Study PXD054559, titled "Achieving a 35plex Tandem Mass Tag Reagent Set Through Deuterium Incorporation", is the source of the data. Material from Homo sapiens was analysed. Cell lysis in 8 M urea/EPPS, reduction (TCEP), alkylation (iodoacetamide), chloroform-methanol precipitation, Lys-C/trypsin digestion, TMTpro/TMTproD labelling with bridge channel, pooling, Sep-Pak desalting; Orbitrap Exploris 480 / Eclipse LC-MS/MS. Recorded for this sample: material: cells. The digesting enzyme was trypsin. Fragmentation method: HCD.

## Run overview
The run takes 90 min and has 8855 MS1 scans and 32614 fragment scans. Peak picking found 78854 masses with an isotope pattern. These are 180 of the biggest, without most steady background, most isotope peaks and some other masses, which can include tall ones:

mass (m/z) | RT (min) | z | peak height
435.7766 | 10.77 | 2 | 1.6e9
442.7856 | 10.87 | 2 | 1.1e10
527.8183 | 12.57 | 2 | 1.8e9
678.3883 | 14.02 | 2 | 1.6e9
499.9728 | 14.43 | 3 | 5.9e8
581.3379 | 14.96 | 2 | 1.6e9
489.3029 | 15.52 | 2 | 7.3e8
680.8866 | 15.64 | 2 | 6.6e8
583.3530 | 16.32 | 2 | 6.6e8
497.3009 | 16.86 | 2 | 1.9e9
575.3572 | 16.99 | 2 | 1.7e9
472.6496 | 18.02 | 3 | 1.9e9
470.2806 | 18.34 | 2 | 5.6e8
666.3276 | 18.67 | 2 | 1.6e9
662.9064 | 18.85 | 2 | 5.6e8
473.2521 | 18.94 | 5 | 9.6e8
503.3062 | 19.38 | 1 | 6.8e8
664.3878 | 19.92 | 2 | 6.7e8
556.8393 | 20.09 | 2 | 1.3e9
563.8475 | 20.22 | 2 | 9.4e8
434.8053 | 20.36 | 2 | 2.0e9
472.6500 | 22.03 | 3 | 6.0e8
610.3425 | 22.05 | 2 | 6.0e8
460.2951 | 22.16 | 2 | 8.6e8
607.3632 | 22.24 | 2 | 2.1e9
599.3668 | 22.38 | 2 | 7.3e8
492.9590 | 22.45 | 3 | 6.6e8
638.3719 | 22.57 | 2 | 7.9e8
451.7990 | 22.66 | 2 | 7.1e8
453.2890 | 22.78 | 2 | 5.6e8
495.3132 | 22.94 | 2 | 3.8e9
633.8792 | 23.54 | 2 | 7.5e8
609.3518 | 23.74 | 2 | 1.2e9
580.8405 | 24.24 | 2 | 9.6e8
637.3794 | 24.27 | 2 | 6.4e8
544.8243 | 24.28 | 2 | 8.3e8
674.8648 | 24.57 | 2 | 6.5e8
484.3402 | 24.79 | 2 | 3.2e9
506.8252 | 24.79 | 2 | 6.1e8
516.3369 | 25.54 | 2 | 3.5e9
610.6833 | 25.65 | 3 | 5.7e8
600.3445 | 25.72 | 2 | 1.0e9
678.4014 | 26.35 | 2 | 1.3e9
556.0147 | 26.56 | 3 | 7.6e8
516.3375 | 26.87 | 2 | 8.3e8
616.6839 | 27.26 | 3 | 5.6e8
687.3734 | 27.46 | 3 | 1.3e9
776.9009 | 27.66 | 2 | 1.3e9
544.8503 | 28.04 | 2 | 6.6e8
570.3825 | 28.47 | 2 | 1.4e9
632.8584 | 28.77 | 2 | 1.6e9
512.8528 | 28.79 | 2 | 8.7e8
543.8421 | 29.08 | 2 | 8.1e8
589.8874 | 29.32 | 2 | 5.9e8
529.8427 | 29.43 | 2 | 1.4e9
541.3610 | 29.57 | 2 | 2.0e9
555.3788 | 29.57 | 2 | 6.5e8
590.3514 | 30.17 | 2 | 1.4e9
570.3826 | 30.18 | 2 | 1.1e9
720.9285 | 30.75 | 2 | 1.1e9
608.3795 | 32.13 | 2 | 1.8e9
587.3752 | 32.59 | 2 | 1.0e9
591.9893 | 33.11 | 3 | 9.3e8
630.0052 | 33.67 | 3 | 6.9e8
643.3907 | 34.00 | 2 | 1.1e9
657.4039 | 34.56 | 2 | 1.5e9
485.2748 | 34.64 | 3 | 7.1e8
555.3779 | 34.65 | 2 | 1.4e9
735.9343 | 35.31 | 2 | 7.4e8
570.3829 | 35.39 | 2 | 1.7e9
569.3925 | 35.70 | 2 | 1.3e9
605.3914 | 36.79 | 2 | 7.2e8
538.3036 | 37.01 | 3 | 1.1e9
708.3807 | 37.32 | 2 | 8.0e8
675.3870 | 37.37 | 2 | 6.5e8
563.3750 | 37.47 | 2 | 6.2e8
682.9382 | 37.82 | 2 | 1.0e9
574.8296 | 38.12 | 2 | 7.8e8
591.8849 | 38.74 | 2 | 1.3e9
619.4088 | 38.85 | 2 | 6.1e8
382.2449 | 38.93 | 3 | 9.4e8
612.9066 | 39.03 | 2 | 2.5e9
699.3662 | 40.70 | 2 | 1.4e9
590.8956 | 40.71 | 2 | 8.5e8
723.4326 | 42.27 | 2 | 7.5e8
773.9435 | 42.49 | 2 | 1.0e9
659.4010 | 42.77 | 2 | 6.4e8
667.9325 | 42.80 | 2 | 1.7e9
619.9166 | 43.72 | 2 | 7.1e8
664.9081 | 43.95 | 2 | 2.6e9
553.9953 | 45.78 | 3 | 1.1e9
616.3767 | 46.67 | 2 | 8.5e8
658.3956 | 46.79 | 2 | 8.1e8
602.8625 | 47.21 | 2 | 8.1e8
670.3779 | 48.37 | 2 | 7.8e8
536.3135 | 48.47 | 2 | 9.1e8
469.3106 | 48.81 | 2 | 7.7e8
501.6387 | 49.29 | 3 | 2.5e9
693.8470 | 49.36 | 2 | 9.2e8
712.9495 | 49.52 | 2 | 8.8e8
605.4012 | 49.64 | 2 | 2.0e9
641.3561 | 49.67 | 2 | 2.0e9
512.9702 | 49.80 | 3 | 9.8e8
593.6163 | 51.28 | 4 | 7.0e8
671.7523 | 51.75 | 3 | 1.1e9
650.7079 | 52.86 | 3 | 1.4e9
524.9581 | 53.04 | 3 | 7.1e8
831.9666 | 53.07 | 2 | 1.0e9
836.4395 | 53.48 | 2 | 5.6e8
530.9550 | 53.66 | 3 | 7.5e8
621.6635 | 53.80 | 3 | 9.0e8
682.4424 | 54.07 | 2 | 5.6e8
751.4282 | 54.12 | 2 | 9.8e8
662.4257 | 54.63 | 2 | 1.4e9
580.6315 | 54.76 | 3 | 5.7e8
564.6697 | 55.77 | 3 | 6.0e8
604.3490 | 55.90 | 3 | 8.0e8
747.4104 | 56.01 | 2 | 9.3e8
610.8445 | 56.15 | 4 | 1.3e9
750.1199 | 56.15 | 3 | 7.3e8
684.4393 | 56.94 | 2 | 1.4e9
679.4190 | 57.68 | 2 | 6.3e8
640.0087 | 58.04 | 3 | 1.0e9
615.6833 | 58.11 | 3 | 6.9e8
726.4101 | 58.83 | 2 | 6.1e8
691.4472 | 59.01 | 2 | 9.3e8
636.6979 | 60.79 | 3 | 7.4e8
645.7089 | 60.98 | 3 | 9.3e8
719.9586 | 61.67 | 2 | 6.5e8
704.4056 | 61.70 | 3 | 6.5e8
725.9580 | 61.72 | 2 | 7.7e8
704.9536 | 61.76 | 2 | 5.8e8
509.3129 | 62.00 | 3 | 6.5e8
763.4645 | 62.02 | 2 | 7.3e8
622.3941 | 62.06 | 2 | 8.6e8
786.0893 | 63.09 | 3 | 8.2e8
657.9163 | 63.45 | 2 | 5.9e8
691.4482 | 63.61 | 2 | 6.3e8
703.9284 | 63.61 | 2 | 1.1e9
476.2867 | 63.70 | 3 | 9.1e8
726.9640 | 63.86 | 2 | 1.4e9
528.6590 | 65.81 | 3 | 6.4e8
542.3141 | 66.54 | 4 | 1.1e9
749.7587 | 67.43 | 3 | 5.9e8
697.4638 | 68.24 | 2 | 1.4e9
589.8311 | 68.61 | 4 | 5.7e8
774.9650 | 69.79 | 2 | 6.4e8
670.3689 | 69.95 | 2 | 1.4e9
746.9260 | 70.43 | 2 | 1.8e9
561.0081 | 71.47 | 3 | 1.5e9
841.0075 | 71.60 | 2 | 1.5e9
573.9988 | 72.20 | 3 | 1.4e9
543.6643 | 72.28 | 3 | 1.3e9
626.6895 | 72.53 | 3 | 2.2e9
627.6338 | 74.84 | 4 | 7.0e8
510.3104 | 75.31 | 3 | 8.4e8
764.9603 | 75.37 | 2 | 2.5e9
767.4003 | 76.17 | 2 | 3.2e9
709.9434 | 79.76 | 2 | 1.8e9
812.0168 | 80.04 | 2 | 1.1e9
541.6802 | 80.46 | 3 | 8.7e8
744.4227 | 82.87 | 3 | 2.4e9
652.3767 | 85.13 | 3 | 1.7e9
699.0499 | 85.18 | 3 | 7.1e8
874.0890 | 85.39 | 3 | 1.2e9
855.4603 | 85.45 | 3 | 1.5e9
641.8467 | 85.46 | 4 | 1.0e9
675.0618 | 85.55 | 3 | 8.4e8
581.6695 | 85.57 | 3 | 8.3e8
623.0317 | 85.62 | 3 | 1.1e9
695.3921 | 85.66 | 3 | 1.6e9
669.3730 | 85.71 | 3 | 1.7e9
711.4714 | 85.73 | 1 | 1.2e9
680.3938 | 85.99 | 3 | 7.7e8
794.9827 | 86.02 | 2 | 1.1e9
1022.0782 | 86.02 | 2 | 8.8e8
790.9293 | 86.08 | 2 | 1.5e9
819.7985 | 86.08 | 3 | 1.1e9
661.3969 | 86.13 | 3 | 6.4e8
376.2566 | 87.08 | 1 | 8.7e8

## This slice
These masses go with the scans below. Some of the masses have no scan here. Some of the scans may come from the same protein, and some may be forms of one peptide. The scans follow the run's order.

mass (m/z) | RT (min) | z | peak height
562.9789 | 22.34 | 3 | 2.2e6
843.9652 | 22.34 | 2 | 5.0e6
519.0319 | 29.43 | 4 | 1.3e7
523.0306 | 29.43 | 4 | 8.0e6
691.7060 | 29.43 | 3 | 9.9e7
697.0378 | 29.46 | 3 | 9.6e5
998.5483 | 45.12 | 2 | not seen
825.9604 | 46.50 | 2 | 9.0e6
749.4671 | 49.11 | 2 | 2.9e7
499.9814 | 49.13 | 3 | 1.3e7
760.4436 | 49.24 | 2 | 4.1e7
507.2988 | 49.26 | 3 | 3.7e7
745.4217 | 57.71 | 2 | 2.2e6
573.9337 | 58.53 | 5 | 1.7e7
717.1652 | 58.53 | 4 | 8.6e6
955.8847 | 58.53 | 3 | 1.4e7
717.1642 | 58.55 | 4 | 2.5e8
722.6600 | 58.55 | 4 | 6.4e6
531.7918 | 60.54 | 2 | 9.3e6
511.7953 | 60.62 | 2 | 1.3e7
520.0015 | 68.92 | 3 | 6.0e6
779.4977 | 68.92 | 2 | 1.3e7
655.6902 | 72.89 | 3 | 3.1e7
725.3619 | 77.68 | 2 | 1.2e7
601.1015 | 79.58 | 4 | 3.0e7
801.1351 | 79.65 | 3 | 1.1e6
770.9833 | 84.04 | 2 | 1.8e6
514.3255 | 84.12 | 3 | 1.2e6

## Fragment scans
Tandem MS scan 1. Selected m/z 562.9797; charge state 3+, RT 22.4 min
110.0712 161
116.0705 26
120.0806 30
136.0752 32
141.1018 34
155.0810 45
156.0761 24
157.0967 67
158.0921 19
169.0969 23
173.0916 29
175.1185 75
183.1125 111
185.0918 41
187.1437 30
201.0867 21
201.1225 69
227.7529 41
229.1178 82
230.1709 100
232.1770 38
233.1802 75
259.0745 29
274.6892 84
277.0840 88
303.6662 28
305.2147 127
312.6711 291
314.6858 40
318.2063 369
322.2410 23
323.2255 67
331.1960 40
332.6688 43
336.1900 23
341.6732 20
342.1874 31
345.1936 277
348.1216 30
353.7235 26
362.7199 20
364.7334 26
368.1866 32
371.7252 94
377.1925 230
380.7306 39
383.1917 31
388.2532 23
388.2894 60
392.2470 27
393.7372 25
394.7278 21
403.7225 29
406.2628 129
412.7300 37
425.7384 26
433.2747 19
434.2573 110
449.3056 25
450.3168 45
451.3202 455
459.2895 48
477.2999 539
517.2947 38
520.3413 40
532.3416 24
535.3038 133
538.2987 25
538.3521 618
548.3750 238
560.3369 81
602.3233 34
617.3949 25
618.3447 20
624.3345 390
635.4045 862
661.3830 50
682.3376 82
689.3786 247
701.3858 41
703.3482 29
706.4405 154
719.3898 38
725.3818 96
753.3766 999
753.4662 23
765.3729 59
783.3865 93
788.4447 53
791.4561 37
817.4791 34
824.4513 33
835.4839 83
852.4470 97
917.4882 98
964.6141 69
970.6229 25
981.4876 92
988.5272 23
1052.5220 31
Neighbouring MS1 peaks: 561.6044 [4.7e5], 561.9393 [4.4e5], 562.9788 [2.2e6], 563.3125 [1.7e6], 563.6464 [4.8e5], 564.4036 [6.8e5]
Candidates:
1. (+304.21)-ETM(+15.99)TIENPK(+304.21) (confidence 0.90)
Source protein: CBP80/20-dependent translation initiation factor (CTIF, O43310)
Matched peaks:
- 451.3202: y1
- 548.3750: y2
- 274.6892: y2²⁺
- 791.4561: y4
- 434.2573: b1
- 535.3038: b2
- 682.3376: b3
- 783.3865: b4
- 517.2947: b2-H2O
- 618.3447: b3-CH4SO
- 719.3898: b4-CH4SO
- 765.3729: b4-H2O
- 406.2628: a1
- 305.2147: tag ion
Apparently also in the isolation window: (+304.21)-TAM(+15.99)EVEAPSK(+304.21) (3+), giving b2 477.2999, y2 538.3521, b3 624.3345, y3 635.4045, y4 706.4405, b4 753.3766, y5 835.4839, b5 852.4470, b6 981.4876, b7 1052.5220

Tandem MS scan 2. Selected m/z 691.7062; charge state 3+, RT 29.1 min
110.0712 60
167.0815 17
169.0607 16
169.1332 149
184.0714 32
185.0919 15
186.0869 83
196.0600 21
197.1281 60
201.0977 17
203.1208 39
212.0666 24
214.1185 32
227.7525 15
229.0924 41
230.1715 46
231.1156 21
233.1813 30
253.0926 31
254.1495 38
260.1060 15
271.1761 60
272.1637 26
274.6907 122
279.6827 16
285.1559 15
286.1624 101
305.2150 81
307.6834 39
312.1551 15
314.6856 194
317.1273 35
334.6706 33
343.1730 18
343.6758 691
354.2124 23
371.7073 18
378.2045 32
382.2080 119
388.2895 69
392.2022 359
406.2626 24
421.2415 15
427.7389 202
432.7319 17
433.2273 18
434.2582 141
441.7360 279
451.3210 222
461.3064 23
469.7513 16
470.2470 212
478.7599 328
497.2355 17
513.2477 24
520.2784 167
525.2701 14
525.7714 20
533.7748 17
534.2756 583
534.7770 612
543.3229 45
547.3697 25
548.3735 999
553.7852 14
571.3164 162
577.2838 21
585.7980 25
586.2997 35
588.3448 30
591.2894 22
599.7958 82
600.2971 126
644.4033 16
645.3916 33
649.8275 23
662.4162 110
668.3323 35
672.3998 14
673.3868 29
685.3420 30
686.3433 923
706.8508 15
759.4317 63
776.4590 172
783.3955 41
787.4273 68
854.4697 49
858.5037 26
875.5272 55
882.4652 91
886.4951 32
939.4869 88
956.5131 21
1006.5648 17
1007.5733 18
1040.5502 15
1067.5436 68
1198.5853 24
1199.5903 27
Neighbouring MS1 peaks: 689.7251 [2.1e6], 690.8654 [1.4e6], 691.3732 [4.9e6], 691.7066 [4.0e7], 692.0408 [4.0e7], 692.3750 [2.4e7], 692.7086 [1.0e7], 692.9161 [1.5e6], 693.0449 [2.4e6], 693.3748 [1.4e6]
Candidates:
1. (+304.21)-EHDPVGQMVNNPK(+304.21) (confidence 0.99)
Source protein: Exportin-2 (CSE1L, P55060)
Matched peaks:
- 451.3210: y1
- 548.3735: y2
- 274.6907: y2²⁺
- 662.4162: y3
- 776.4590: y4
- 875.5272: y5
- 1006.5648: y6
- 434.2582: b1
- 571.3164: b2
- 286.1624: b2²⁺
- 686.3433: b3
- 343.6758: b3²⁺
- 783.3955: b4
- 392.2022: b4²⁺
- 882.4652: b5
- 441.7360: b5²⁺
- 939.4869: b6
- 470.2470: b6²⁺
- 1067.5436: b7
- 534.2756: b7²⁺
- 1198.5853: b8
- 599.7958: b8²⁺
- 644.4033: y3-H2O
- 645.3916: y3-NH3
- 759.4317: y4-NH3
- 858.5037: y5-NH3
- 668.3323: b3-H2O
- 334.6706: b3-H2O²⁺
- 432.7319: b5-H2O²⁺
- 525.2701: b7-H2O²⁺
- 591.2894: b8-NH3²⁺
- 406.2626: a1
- 543.3229: a2
- 854.4697: a5
- 169.1332: int. PV-CO
- 186.0869: int. GQ
- 197.1281: int. PV
- 201.0977: int. NN-CO
- 203.1208: int. MV-CO
- 214.1185: int. VN
- 229.0924: int. NN
- 231.1156: int. MV
- 253.0926: int. HD
- 254.1495: int. PVG
- 260.1060: int. QM
- 285.1559: int. VGQ
- 312.1551: int. DPV
- 317.1273: int. GQM
- 382.2080: int. PVGQ
- 513.2477: int. PVGQM
- 110.0712: immonium H
- 305.2150: tag ion
- 534.7770: b7²⁺ M+1
- 1007.5733: y6 M+1
- 1199.5903: b8 M+1

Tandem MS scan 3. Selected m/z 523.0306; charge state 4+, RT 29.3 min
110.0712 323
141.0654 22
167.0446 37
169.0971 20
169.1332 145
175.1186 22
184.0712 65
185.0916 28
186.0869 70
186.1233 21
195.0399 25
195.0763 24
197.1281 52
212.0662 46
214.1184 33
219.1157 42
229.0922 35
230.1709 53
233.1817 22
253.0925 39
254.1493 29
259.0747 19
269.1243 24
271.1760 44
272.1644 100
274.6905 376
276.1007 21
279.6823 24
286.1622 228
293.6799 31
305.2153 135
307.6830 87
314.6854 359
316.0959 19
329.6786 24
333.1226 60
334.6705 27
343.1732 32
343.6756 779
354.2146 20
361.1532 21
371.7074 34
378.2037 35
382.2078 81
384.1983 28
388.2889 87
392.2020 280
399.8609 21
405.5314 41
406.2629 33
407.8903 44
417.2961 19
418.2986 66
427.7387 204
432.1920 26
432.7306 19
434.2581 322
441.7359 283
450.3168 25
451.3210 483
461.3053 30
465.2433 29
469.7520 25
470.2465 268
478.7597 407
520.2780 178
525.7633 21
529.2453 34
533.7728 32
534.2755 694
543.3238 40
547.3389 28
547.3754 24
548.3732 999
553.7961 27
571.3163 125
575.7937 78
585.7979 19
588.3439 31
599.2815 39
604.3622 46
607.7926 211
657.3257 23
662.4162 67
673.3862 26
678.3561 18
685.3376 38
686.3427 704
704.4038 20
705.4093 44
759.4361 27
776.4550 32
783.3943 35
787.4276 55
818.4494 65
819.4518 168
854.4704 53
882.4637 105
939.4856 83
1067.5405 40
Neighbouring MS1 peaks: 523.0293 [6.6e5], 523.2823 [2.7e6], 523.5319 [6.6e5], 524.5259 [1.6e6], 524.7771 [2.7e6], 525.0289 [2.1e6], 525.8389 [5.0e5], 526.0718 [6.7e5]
Compared with scan 2, this peptide measures about 16.00 Da heavier. Shared peaks include scan 2's b6²⁺, b7, b7²⁺, y1, y2, y2²⁺, y3 and y4. Shifted by that mass, divided by the ion's charge: that scan's b8²⁺ to 607.7926.
Candidates:
1. (+304.21)-EHDPVGQM(+15.99)VNNPK(+304.21) (confidence 0.99)
Source protein: Exportin-2 (CSE1L, P55060)
Matched peaks:
- 451.3210: y1
- 548.3732: y2
- 274.6905: y2²⁺
- 662.4162: y3
- 776.4550: y4
- 434.2581: b1
- 571.3163: b2
- 286.1622: b2²⁺
- 686.3427: b3
- 343.6756: b3²⁺
- 783.3943: b4
- 392.2020: b4²⁺
- 882.4637: b5
- 441.7359: b5²⁺
- 939.4856: b6
- 470.2465: b6²⁺
- 1067.5405: b7
- 534.2755: b7²⁺
- 607.7926: b8²⁺
- 657.3257: b9²⁺
- 759.4361: y4-NH3
- 334.6705: b3-H2O²⁺
- 432.7306: b5-H2O²⁺
- 525.7633: b7-NH3²⁺
- 599.2815: b8-NH3²⁺
- 406.2629: a1
- 543.3238: a2
- 854.4704: a5
- 169.1332: int. PV-CO
- 186.0869: int. GQ
- 186.1233: int. VN-CO
- 197.1281: int. PV
- 214.1184: int. VN
- 229.0922: int. NN
- 253.0925: int. HD
- 254.1493: int. PVG
- 276.1007: int. QM(+15.99)
- 333.1226: int. GQM(+15.99)
- 361.1532: int. M(+15.99)VN
- 382.2078: int. PVGQ
- 432.1920: int. VGQM(+15.99)
- 529.2453: int. PVGQM(+15.99)
- 110.0712: immonium H
- 305.2153: tag ion

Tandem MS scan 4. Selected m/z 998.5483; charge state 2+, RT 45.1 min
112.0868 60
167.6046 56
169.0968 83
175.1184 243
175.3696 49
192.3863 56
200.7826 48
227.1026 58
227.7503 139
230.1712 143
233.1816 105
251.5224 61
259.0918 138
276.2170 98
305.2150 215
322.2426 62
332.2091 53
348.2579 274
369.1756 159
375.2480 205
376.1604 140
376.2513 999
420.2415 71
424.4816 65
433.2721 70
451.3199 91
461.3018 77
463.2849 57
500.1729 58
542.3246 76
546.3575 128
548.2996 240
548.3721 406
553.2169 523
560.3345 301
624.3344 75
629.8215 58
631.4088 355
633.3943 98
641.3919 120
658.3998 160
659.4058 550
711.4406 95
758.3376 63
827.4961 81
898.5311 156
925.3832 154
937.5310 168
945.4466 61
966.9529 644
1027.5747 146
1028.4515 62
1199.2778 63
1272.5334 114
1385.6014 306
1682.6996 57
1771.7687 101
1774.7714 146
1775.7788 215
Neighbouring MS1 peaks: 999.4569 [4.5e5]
Candidates: no reliable match

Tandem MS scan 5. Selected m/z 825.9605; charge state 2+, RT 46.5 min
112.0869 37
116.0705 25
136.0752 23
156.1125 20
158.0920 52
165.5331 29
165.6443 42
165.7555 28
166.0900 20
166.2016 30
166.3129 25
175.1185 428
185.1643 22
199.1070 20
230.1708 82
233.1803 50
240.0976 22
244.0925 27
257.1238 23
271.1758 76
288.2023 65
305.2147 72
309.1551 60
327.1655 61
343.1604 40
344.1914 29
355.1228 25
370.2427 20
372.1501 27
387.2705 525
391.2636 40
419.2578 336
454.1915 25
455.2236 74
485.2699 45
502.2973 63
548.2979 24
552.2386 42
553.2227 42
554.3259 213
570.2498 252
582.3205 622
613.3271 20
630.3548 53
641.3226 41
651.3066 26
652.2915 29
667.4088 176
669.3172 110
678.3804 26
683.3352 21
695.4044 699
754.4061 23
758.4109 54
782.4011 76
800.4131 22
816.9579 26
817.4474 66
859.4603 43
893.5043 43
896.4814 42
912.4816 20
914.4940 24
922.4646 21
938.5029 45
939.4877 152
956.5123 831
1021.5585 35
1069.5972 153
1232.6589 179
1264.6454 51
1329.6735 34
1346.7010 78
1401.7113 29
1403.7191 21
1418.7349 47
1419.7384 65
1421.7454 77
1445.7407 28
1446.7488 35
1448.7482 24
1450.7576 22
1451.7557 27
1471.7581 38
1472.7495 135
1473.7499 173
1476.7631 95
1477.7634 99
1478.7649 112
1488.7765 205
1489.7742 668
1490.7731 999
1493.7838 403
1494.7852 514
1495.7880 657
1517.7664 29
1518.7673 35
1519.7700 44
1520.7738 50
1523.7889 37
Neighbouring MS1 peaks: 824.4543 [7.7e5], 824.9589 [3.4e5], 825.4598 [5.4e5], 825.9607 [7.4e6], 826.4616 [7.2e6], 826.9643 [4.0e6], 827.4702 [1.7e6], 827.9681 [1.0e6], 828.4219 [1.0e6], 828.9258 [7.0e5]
Candidates:
1. (+304.21)-NYIPTQQDVLR (confidence 0.99)
Source protein: Guanine nucleotide-binding protein G(i) subunit alpha-1 (GNAI1, P63096) (or a close relative)
Matched peaks:
- 175.1185: y1
- 288.2023: y2
- 387.2705: y3
- 502.2973: y4
- 630.3548: y5
- 758.4109: y6
- 859.4603: y7
- 956.5123: y8
- 1069.5972: y9
- 1232.6589: y10
- 419.2578: b1
- 582.3205: b2
- 695.4044: b3
- 893.5043: b5
- 1021.5585: b6
- 1264.6454: b8
- 158.0920: y1-NH3
- 271.1758: y2-NH3
- 370.2427: y3-NH3
- 485.2699: y4-NH3
- 613.3271: y5-NH3
- 938.5029: y8-H2O
- 939.4877: y8-NH3
- 678.3804: b3-NH3
- 391.2636: a1
- 554.3259: a2
- 667.4088: a3
- 816.9579: prec-H2O²⁺
- 817.4474: prec-NH3²⁺
- 199.1070: int. PT
- 244.0925: int. QD
- 257.1238: int. QQ
- 309.1551: int. PTQ-H2O
- 327.1655: int. PTQ
- 343.1604: int. QDV
- 372.1501: int. QQD
- 455.2236: int. PTQQ
- 570.2498: int. PTQQD
- 669.3172: int. PTQQDV
- 112.0869: immonium R-NH3
- 136.0752: immonium Y
- 305.2147: tag ion

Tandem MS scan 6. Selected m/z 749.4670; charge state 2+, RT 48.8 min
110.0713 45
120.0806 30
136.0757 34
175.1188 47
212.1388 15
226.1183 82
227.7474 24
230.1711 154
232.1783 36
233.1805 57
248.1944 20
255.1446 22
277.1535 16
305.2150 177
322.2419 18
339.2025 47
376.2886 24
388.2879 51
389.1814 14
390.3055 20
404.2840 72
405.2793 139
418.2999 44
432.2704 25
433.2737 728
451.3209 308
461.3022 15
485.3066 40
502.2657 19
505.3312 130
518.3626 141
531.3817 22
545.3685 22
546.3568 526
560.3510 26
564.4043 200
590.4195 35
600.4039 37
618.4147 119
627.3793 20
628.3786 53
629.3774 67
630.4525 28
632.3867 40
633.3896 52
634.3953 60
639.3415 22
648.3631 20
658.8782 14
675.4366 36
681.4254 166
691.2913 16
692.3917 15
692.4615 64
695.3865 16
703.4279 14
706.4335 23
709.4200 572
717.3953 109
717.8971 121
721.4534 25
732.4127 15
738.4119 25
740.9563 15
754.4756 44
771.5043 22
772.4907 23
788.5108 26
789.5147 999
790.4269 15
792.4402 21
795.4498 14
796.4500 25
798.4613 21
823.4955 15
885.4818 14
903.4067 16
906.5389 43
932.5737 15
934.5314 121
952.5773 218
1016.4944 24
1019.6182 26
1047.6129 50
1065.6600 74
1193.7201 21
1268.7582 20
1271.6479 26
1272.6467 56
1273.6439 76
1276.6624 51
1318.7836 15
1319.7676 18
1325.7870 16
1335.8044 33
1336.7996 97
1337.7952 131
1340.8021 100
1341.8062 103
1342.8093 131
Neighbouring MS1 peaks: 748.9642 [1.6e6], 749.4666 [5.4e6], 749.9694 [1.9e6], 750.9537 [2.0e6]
Candidates:
1. (+304.21)-QIYPQLK(+304.21) (confidence 0.99)
Source protein: 3-hydroxyisobutyryl-CoA hydrolase, mitochondrial (HIBCH, Q6NVY1)
Matched peaks:
- 451.3209: y1
- 564.4043: y2
- 692.4615: y3
- 789.5147: y4
- 952.5773: y5
- 1065.6600: y6
- 433.2737: b1
- 546.3568: b2
- 709.4200: b3
- 934.5314: b5
- 1047.6129: b6
- 675.4366: y3-NH3
- 771.5043: y4-H2O
- 772.4907: y4-NH3
- 692.3917: b3-NH3
- 405.2793: a1
- 518.3626: a2
- 681.4254: a3
- 906.5389: a5
- 1019.6182: a6
- 740.9563: prec-NH3²⁺
- 226.1183: int. PQ
- 277.1535: int. IY
- 339.2025: int. PQL
- 389.1814: int. YPQ
- 502.2657: int. IYPQ
- 136.0757: immonium Y
- 305.2150: tag ion

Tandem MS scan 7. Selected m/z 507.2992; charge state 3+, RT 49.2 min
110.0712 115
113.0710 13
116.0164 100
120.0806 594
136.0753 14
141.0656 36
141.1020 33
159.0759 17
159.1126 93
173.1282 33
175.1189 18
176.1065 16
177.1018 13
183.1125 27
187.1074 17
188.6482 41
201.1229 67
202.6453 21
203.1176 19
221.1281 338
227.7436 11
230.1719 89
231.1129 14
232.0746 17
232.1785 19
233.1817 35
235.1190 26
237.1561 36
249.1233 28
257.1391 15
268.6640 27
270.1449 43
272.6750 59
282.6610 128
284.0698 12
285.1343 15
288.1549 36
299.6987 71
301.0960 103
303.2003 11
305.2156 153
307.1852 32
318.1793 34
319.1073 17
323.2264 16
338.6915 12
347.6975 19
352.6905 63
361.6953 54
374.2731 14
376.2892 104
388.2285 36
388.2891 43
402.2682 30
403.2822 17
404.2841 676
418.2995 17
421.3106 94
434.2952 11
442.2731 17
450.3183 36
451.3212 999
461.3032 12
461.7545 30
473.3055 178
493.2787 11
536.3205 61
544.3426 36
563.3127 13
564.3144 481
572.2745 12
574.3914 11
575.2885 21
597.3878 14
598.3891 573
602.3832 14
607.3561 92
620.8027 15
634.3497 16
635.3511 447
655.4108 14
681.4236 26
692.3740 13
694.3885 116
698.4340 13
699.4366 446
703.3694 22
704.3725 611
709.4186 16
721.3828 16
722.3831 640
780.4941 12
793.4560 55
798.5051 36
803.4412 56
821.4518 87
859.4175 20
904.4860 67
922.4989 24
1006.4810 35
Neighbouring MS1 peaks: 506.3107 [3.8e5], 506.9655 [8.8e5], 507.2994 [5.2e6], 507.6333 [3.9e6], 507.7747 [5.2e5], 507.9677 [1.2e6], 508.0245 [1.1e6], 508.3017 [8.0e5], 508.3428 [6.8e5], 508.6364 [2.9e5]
Candidates:
1. (+304.21)-VC(+57.02)ASVTFK(+304.21) (confidence 0.99)
Source protein: Exportin-2 (CSE1L, P55060)
Matched peaks:
- 451.3212: y1
- 598.3891: y2
- 299.6987: y2²⁺
- 699.4366: y3
- 798.5051: y4
- 404.2841: b1
- 564.3144: b2
- 635.3511: b3
- 722.3831: b4
- 821.4518: b5
- 922.4989: b6
- 434.2952: y1-NH3
- 681.4236: y3-H2O
- 780.4941: y4-H2O
- 704.3725: b4-H2O
- 803.4412: b5-H2O
- 904.4860: b6-H2O
- 376.2892: a1
- 536.3205: a2
- 607.3561: a3
- 694.3885: a4
- 793.4560: a5
- 141.0656: int. AS-H2O
- 159.0759: int. AS
- 159.1126: int. SV-CO
- 173.1282: int. VT-CO
- 183.1125: int. VT-H2O
- 187.1074: int. SV
- 201.1229: int. VT
- 221.1281: int. TF-CO
- 231.1129: int. TF-H2O
- 232.0746: int. C(+57.02)A
- 249.1233: int. TF
- 270.1449: int. SVT-H2O
- 288.1549: int. SVT
- 301.0960: int. C(+57.02)AS-H2O
- 319.1073: int. C(+57.02)AS
- 120.0806: immonium F
- 305.2156: tag ion

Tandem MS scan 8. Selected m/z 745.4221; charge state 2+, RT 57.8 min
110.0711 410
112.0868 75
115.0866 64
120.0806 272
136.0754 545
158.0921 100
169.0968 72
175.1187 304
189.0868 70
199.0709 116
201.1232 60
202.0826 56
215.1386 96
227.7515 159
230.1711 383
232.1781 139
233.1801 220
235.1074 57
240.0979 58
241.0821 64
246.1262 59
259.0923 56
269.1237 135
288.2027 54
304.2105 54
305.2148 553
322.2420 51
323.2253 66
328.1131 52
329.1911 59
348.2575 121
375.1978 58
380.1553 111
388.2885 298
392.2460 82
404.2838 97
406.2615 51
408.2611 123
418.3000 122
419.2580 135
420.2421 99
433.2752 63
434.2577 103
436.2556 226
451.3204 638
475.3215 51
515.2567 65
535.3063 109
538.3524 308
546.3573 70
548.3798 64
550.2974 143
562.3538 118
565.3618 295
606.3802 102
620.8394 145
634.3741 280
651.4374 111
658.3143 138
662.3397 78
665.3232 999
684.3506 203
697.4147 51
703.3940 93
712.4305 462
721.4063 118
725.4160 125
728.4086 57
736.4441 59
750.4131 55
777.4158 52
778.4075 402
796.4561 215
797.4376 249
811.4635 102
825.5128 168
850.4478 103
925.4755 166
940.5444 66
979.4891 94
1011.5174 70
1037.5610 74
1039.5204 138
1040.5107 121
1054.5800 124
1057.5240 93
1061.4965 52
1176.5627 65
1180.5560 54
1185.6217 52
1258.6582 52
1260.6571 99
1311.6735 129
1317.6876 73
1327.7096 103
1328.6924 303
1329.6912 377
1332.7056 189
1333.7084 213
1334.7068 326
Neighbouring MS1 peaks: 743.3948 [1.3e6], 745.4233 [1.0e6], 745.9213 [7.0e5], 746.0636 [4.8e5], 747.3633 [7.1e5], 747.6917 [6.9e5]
Candidates:
1. (+304.21)-MNDIFNK(+304.21) (confidence 0.99)
Source protein: Coatomer subunit beta (COPB1, P53618)
Matched peaks:
- 451.3204: y1
- 565.3618: y2
- 712.4305: y3
- 825.5128: y4
- 940.5444: y5
- 1054.5800: y6
- 436.2556: b1
- 550.2974: b2
- 665.3232: b3
- 778.4075: b4
- 925.4755: b5
- 1039.5204: b6
- 1037.5610: y6-NH3
- 408.2611: a1
- 750.4131: a4
- 1011.5174: a6
- 120.0806: immonium F
- 305.2148: tag ion

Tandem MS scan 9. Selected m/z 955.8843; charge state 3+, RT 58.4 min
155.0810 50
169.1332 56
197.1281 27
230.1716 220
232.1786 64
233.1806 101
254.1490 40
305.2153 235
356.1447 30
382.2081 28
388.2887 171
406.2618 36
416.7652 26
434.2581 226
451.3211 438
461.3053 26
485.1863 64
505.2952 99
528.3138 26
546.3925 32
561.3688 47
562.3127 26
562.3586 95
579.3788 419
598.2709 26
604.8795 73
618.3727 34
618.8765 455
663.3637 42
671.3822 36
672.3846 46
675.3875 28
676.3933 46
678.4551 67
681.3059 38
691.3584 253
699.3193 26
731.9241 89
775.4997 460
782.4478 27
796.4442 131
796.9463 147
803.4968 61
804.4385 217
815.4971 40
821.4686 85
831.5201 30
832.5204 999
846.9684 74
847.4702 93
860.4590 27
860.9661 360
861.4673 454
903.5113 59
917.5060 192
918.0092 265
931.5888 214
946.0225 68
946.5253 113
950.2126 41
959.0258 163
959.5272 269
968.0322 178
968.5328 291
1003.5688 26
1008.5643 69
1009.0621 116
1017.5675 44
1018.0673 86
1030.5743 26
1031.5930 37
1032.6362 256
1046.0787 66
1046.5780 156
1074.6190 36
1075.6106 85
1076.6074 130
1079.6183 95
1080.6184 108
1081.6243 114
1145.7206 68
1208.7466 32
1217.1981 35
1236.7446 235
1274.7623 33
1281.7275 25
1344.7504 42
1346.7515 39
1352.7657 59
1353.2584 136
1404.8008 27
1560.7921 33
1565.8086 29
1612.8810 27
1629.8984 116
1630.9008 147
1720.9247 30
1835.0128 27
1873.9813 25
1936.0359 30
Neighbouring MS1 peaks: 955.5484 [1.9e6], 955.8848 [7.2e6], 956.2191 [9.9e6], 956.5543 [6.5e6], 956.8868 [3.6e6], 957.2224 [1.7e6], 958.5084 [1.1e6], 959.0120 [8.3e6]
Candidates:
1. (+304.21)-EAGELK(+304.21)PEEEITVGPVQK(+304.21) (confidence 0.99)
Source protein: Coatomer subunit beta (COPB1, P53618)
Matched peaks:
- 451.3211: y1
- 579.3788: y2
- 775.4997: y4
- 832.5204: y5
- 416.7652: y5²⁺
- 931.5888: y6
- 1032.6362: y7
- 1145.7206: y8
- 1274.7623: y9
- 1629.8984: y12
- 434.2581: b1
- 505.2952: b2
- 562.3127: b3
- 691.3584: b4
- 804.4385: b5
- 1236.7446: b6
- 618.8765: b6²⁺
- 731.9241: b8²⁺
- 796.4442: b9²⁺
- 1720.9247: b10
- 860.9661: b10²⁺
- 917.5060: b11²⁺
- 968.0322: b12²⁺
- 1017.5675: b13²⁺
- 1046.0787: b14²⁺
- 561.3688: y2-H2O
- 815.4971: y5-NH3
- 1612.8810: y12-NH3
- 959.0258: b12-H2O²⁺
- 959.5272: b12-NH3²⁺
- 1008.5643: b13-H2O²⁺
- 1009.0621: b13-NH3²⁺
- 406.2618: a1
- 663.3637: a4
- 1208.7466: a6
- 950.2126: prec-NH3³⁺
- 155.0810: int. GP
- 169.1332: int. PV-CO
- 197.1281: int. PV
- 254.1490: int. VGP
- 356.1447: int. PEE
- 382.2081: int. GPVQ
- 485.1863: int. PEEE
- 546.3925: int. LK(+304.21)
- 598.2709: int. PEEEI
- 699.3193: int. PEEEIT
- 305.2153: tag ion
- 796.9463: b9²⁺ M+1
- 861.4673: b10²⁺ M+1
- 918.0092: b11²⁺ M+1
- 968.5328: b12²⁺ M+1
- 1018.0673: b13²⁺ M+1
- 1046.5780: b14²⁺ M+1
- 1630.9008: y12 M+1

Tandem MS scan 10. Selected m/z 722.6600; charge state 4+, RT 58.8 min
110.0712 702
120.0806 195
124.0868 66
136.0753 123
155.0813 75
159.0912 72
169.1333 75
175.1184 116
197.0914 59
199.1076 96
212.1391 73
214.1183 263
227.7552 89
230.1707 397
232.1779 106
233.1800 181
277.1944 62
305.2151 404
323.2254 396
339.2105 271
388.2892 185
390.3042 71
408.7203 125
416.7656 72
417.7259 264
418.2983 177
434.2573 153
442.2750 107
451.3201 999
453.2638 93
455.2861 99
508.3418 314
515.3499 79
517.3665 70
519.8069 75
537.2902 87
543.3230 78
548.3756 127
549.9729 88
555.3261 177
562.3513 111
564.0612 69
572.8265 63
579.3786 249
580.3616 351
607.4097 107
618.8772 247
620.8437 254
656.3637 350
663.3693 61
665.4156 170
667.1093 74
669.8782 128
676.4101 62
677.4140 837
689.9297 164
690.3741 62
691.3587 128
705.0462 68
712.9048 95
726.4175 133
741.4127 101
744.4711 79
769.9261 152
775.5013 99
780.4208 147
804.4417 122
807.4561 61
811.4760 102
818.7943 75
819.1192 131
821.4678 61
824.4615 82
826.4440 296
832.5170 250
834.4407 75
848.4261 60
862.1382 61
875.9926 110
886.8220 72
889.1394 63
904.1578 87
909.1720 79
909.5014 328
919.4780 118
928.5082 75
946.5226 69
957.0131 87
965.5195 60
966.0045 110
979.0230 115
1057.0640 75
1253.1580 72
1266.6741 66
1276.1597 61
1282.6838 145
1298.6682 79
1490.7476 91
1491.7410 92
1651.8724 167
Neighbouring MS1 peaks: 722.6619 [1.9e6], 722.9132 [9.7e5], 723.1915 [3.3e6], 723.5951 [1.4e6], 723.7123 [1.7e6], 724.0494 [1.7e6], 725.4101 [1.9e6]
Compared with scan 9, this peptide measures about 21.98 Da heavier. The peaks in common include that scan's b4, b5, b6²⁺, y1, y2, y4, y5 and y5²⁺. Moved by the same mass, divided by the ion's charge: that scan's b11²⁺ to 928.5082, b12²⁺ to 979.0230, b14²⁺ to 1057.0640, y12 to 1651.8724.
Candidates:
1. (+304.21)-EAGELK(+304.21)PEEEITVGPVQK(+304.21), carrying a sodium ion in place of a proton (+21.982 Da) at an undetermined site (confidence 0.90)
Source protein: Coatomer subunit beta (COPB1, P53618)
Matched peaks:
- 451.3201: y1
- 579.3786: y2
- 775.5013: y4
- 832.5170: y5
- 416.7656: y5²⁺
- 1651.8724: y12
- 826.4440: y12²⁺
- 818.7943: y17³⁺
- 434.2573: b1
- 691.3587: b4
- 804.4417: b5
- 618.8772: b6²⁺
- 928.5082: b11²⁺
- 979.0230: b12²⁺
- 1057.0640: b14²⁺
- 562.3513: y2-NH3
- 305.2151: tag ion

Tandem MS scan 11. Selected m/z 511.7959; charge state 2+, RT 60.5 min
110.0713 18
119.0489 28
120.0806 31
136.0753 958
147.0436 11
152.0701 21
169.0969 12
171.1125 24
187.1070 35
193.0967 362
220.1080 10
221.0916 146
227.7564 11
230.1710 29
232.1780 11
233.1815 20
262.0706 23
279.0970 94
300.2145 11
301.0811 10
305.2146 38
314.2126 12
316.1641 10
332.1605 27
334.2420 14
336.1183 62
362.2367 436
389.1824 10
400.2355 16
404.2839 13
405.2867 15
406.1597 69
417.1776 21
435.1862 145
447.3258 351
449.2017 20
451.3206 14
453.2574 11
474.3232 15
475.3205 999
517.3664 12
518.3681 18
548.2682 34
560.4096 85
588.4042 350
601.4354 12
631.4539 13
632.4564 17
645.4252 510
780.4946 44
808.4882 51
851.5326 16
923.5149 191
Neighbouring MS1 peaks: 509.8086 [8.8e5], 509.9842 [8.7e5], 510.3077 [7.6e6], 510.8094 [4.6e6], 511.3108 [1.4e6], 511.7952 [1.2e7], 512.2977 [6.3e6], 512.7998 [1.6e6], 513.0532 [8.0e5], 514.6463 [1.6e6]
Candidates:
1. (+304.21)-GIIGYD(-18.01)V (confidence 0.65)
2. something unlisted (confidence 0.35)
Source protein: ATP synthase F(0) complex subunit g, mitochondrial (ATP5MG, O75964), if the peptide is right
Matched peaks:
- 435.1862: y4
- 548.2682: y5
- 362.2367: b1
- 475.3205: b2
- 588.4042: b3
- 645.4252: b4
- 808.4882: b5
- 417.1776: y4-H2O
- 334.2420: a1
- 447.3258: a2
- 560.4096: a3
- 780.4946: a5
- 171.1125: int. IG
- 193.0967: int. GY-CO
- 221.0916: int. GY
- 136.0753: immonium Y
- 305.2146: tag ion

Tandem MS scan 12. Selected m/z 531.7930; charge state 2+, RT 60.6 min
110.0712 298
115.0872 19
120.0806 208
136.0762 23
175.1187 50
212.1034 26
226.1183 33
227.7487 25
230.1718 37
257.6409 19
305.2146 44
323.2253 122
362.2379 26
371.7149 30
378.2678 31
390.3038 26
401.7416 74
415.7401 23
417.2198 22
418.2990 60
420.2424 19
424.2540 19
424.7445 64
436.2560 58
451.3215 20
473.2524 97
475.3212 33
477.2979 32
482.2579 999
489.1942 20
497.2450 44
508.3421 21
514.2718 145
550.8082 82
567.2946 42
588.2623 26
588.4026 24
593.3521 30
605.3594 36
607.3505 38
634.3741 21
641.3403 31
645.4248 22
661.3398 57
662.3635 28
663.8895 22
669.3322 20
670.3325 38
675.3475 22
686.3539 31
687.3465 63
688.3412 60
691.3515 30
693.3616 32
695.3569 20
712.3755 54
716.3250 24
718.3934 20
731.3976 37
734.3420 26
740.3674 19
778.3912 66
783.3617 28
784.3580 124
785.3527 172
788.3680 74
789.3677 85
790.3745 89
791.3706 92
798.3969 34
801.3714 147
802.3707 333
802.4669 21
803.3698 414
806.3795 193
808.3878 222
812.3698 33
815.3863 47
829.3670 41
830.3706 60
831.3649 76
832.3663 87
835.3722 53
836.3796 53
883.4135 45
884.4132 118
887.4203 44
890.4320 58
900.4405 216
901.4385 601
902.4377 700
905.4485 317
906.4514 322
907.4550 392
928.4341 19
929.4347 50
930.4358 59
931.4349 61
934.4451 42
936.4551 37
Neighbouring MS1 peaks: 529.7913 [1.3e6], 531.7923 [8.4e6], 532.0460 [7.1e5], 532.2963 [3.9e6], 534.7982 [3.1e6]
Candidates: not identified

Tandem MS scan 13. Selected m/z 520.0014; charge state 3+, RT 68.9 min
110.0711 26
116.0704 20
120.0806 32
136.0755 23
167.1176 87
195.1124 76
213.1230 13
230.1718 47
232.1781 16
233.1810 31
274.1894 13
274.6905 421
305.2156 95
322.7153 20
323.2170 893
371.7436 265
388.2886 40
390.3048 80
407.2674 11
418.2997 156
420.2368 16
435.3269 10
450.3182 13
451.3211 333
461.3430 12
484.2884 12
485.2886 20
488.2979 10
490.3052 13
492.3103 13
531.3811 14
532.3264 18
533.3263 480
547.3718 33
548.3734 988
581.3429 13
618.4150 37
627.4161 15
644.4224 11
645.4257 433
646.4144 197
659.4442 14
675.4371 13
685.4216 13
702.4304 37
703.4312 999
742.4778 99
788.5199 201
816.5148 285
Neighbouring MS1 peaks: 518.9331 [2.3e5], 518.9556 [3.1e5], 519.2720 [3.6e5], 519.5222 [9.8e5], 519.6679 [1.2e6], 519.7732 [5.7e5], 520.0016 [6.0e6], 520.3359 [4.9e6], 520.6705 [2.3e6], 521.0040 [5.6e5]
Candidates:
1. (+304.21)-IDIGLPPPK(+304.21) (confidence 0.99)
Source protein: Large ribosomal subunit protein mL38 (MRPL38, Q96DV4)
Matched peaks:
- 451.3211: y1
- 548.3734: y2
- 274.6905: y2²⁺
- 645.4257: y3
- 323.2170: y3²⁺
- 742.4778: y4
- 371.7436: y4²⁺
- 418.2997: b1
- 533.3263: b2
- 646.4144: b3
- 703.4312: b4
- 816.5148: b5
- 627.4161: y3-H2O
- 685.4216: b4-H2O
- 390.3048: a1
- 618.4150: a3
- 675.4371: a4
- 788.5199: a5
- 167.1176: int. PP-CO
- 195.1124: int. PP
- 305.2156: tag ion

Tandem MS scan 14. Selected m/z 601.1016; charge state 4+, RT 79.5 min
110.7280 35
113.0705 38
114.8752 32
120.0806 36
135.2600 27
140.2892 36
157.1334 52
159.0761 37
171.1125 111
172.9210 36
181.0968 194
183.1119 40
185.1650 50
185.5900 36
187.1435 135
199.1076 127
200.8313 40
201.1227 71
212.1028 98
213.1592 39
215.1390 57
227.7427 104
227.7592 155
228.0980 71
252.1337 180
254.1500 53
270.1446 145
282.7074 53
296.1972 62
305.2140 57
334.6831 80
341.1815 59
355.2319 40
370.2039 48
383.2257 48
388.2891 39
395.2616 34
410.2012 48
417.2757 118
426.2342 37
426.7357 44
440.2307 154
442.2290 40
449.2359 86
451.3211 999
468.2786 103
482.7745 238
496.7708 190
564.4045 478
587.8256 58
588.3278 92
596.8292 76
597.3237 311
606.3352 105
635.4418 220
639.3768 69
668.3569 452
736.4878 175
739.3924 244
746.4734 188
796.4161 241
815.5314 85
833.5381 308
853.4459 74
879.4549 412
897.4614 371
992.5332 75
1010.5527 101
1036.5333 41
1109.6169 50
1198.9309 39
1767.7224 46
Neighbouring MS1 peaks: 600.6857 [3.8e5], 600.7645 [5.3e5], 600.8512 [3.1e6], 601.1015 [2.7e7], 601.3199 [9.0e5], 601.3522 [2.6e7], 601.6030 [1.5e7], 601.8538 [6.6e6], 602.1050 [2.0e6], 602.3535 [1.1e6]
Candidates:
1. (+304.21)-YEAAGTLVTLSSAPTAIK(+304.21) (confidence 0.99)
Source protein: Coatomer subunit beta (COPB1, P53618)
Matched peaks:
- 451.3211: y1
- 564.4045: y2
- 282.7074: y2²⁺
- 635.4418: y3
- 736.4878: y4
- 833.5381: y5
- 417.2757: y5²⁺
- 468.2786: b1
- 597.3237: b2
- 668.3569: b3
- 739.3924: b4
- 796.4161: b5
- 897.4614: b6
- 1010.5527: b7
- 1109.6169: b8
- 815.5314: y5-H2O
- 879.4549: b6-H2O
- 992.5332: b7-H2O
- 159.0761: int. GT
- 171.1125: int. PT-CO
- 181.0968: int. PT-H2O
- 183.1119: int. VT-H2O
- 185.1650: int. LV-CO
- 187.1435: int. TL-CO
- 199.1076: int. PT
- 201.1227: int. VT
- 213.1592: int. LV
- 215.1390: int. TL
- 252.1337: int. APT-H2O
- 270.1446: int. APT
- 341.1815: int. APTA
- 305.2140: tag ion

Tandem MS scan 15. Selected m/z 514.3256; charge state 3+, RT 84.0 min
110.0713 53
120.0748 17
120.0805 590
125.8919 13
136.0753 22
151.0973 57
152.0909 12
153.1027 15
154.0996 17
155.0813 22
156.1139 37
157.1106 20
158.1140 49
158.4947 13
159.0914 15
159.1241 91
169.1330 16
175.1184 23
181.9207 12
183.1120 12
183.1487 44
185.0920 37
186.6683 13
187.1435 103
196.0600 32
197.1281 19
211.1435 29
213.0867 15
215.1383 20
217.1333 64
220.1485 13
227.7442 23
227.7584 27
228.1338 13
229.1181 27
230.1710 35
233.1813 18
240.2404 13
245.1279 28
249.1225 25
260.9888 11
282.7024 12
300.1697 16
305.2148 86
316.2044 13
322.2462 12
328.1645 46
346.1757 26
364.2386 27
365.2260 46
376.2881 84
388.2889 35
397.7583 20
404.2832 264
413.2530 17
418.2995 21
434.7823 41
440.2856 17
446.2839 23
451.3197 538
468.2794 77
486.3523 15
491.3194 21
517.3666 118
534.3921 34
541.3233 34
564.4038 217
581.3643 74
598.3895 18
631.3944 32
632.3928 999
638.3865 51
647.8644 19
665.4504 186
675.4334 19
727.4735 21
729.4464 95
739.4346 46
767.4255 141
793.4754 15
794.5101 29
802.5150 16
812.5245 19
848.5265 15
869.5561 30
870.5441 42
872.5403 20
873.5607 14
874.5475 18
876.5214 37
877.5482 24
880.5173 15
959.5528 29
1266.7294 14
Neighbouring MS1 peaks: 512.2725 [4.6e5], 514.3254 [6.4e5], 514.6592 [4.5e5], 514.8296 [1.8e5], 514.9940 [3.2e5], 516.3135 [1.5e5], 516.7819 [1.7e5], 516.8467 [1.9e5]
Candidates:
1. (+304.21)-VLDPFTIK(+304.21) (confidence 0.90)
Matched peaks:
- 451.3197: y1
- 564.4038: y2
- 282.7024: y2²⁺
- 665.4504: y3
- 812.5245: y4
- 404.2832: b1
- 517.3666: b2
- 632.3928: b3
- 729.4464: b4
- 876.5214: b5
- 794.5101: y4-H2O
- 397.7583: y4-H2O²⁺
- 446.2839: y5-H2O²⁺
- 959.5528: b6-H2O
- 376.2881: a1
- 185.0920: int. DP-CO
- 187.1435: int. TI-CO
- 197.1281: int. TI-H2O
- 213.0867: int. DP
- 215.1383: int. TI
- 217.1333: int. PF-CO
- 229.1181: int. LD
- 245.1279: int. PF
- 249.1225: int. FT
- 328.1645: int. PFT-H2O
- 346.1757: int. PFT
- 120.0805: immonium F
- 305.2148: tag ion

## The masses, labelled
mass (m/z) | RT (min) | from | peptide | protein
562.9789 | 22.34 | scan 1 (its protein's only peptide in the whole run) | (+304.21)-ETM(+15.99)TIENPK(+304.21) | CTIF (rests on one peptide)
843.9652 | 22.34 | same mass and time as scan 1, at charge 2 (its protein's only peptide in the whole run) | (+304.21)-ETM(+15.99)TIENPK(+304.21) | CTIF (rests on one peptide)
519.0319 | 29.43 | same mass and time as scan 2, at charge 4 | (+304.21)-EHDPVGQMVNNPK(+304.21) | CSE1L
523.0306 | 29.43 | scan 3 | (+304.21)-EHDPVGQM(+15.99)VNNPK(+304.21) | CSE1L
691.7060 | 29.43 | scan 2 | (+304.21)-EHDPVGQMVNNPK(+304.21) | CSE1L
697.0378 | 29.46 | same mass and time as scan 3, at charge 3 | (+304.21)-EHDPVGQM(+15.99)VNNPK(+304.21) | CSE1L
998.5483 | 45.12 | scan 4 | unknown | -
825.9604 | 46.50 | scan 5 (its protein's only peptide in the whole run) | (+304.21)-NYIPTQQDVLR | GNAI1 (or a close relative) (rests on one peptide)
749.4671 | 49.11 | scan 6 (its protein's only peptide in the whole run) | (+304.21)-QIYPQLK(+304.21) | HIBCH (rests on one peptide)
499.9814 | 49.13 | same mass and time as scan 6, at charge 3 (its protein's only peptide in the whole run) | (+304.21)-QIYPQLK(+304.21) | HIBCH (rests on one peptide)
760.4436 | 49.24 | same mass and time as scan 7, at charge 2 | (+304.21)-VC(+57.02)ASVTFK(+304.21) | CSE1L
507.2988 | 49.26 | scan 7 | (+304.21)-VC(+57.02)ASVTFK(+304.21) | CSE1L
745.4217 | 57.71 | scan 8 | (+304.21)-MNDIFNK(+304.21) | COPB1
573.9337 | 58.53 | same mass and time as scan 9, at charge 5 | (+304.21)-EAGELK(+304.21)PEEEITVGPVQK(+304.21) | COPB1
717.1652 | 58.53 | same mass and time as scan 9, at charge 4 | (+304.21)-EAGELK(+304.21)PEEEITVGPVQK(+304.21) | COPB1
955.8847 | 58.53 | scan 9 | (+304.21)-EAGELK(+304.21)PEEEITVGPVQK(+304.21) | COPB1
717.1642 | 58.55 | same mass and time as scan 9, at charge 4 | (+304.21)-EAGELK(+304.21)PEEEITVGPVQK(+304.21) | COPB1
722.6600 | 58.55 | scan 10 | (+304.21)-EAGELK(+304.21)PEEEITVGPVQK(+304.21) + a sodium ion in place of a proton (+21.982 Da) (site open) | COPB1
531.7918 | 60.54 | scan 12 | unknown | -
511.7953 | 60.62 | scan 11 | (+304.21)-GIIGYD(-18.01)V (uncertain) | ATP5MG, if the peptide is right
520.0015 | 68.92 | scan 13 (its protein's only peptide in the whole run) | (+304.21)-IDIGLPPPK(+304.21) | MRPL38 (rests on one peptide)
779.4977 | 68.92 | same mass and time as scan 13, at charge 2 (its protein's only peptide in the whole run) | (+304.21)-IDIGLPPPK(+304.21) | MRPL38 (rests on one peptide)
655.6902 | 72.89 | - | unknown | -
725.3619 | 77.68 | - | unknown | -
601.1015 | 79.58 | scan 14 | (+304.21)-YEAAGTLVTLSSAPTAIK(+304.21) | COPB1
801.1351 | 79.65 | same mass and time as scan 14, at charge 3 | (+304.21)-YEAAGTLVTLSSAPTAIK(+304.21) | COPB1
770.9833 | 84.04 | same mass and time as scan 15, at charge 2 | (+304.21)-VLDPFTIK(+304.21) | -
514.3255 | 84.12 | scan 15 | (+304.21)-VLDPFTIK(+304.21) | -

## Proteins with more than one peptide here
- Scans 2, 3 and 7: 2 peptides of Exportin-2 (CSE1L, P55060). These scans cover residues 60-67 and 913-925 of its 971 residues.
- Scans 8, 9, 10 and 14: 3 peptides of Coatomer subunit beta (COPB1, P53618). These scans cover residues 262-279, 496-513 and 627-633 of its 953 residues.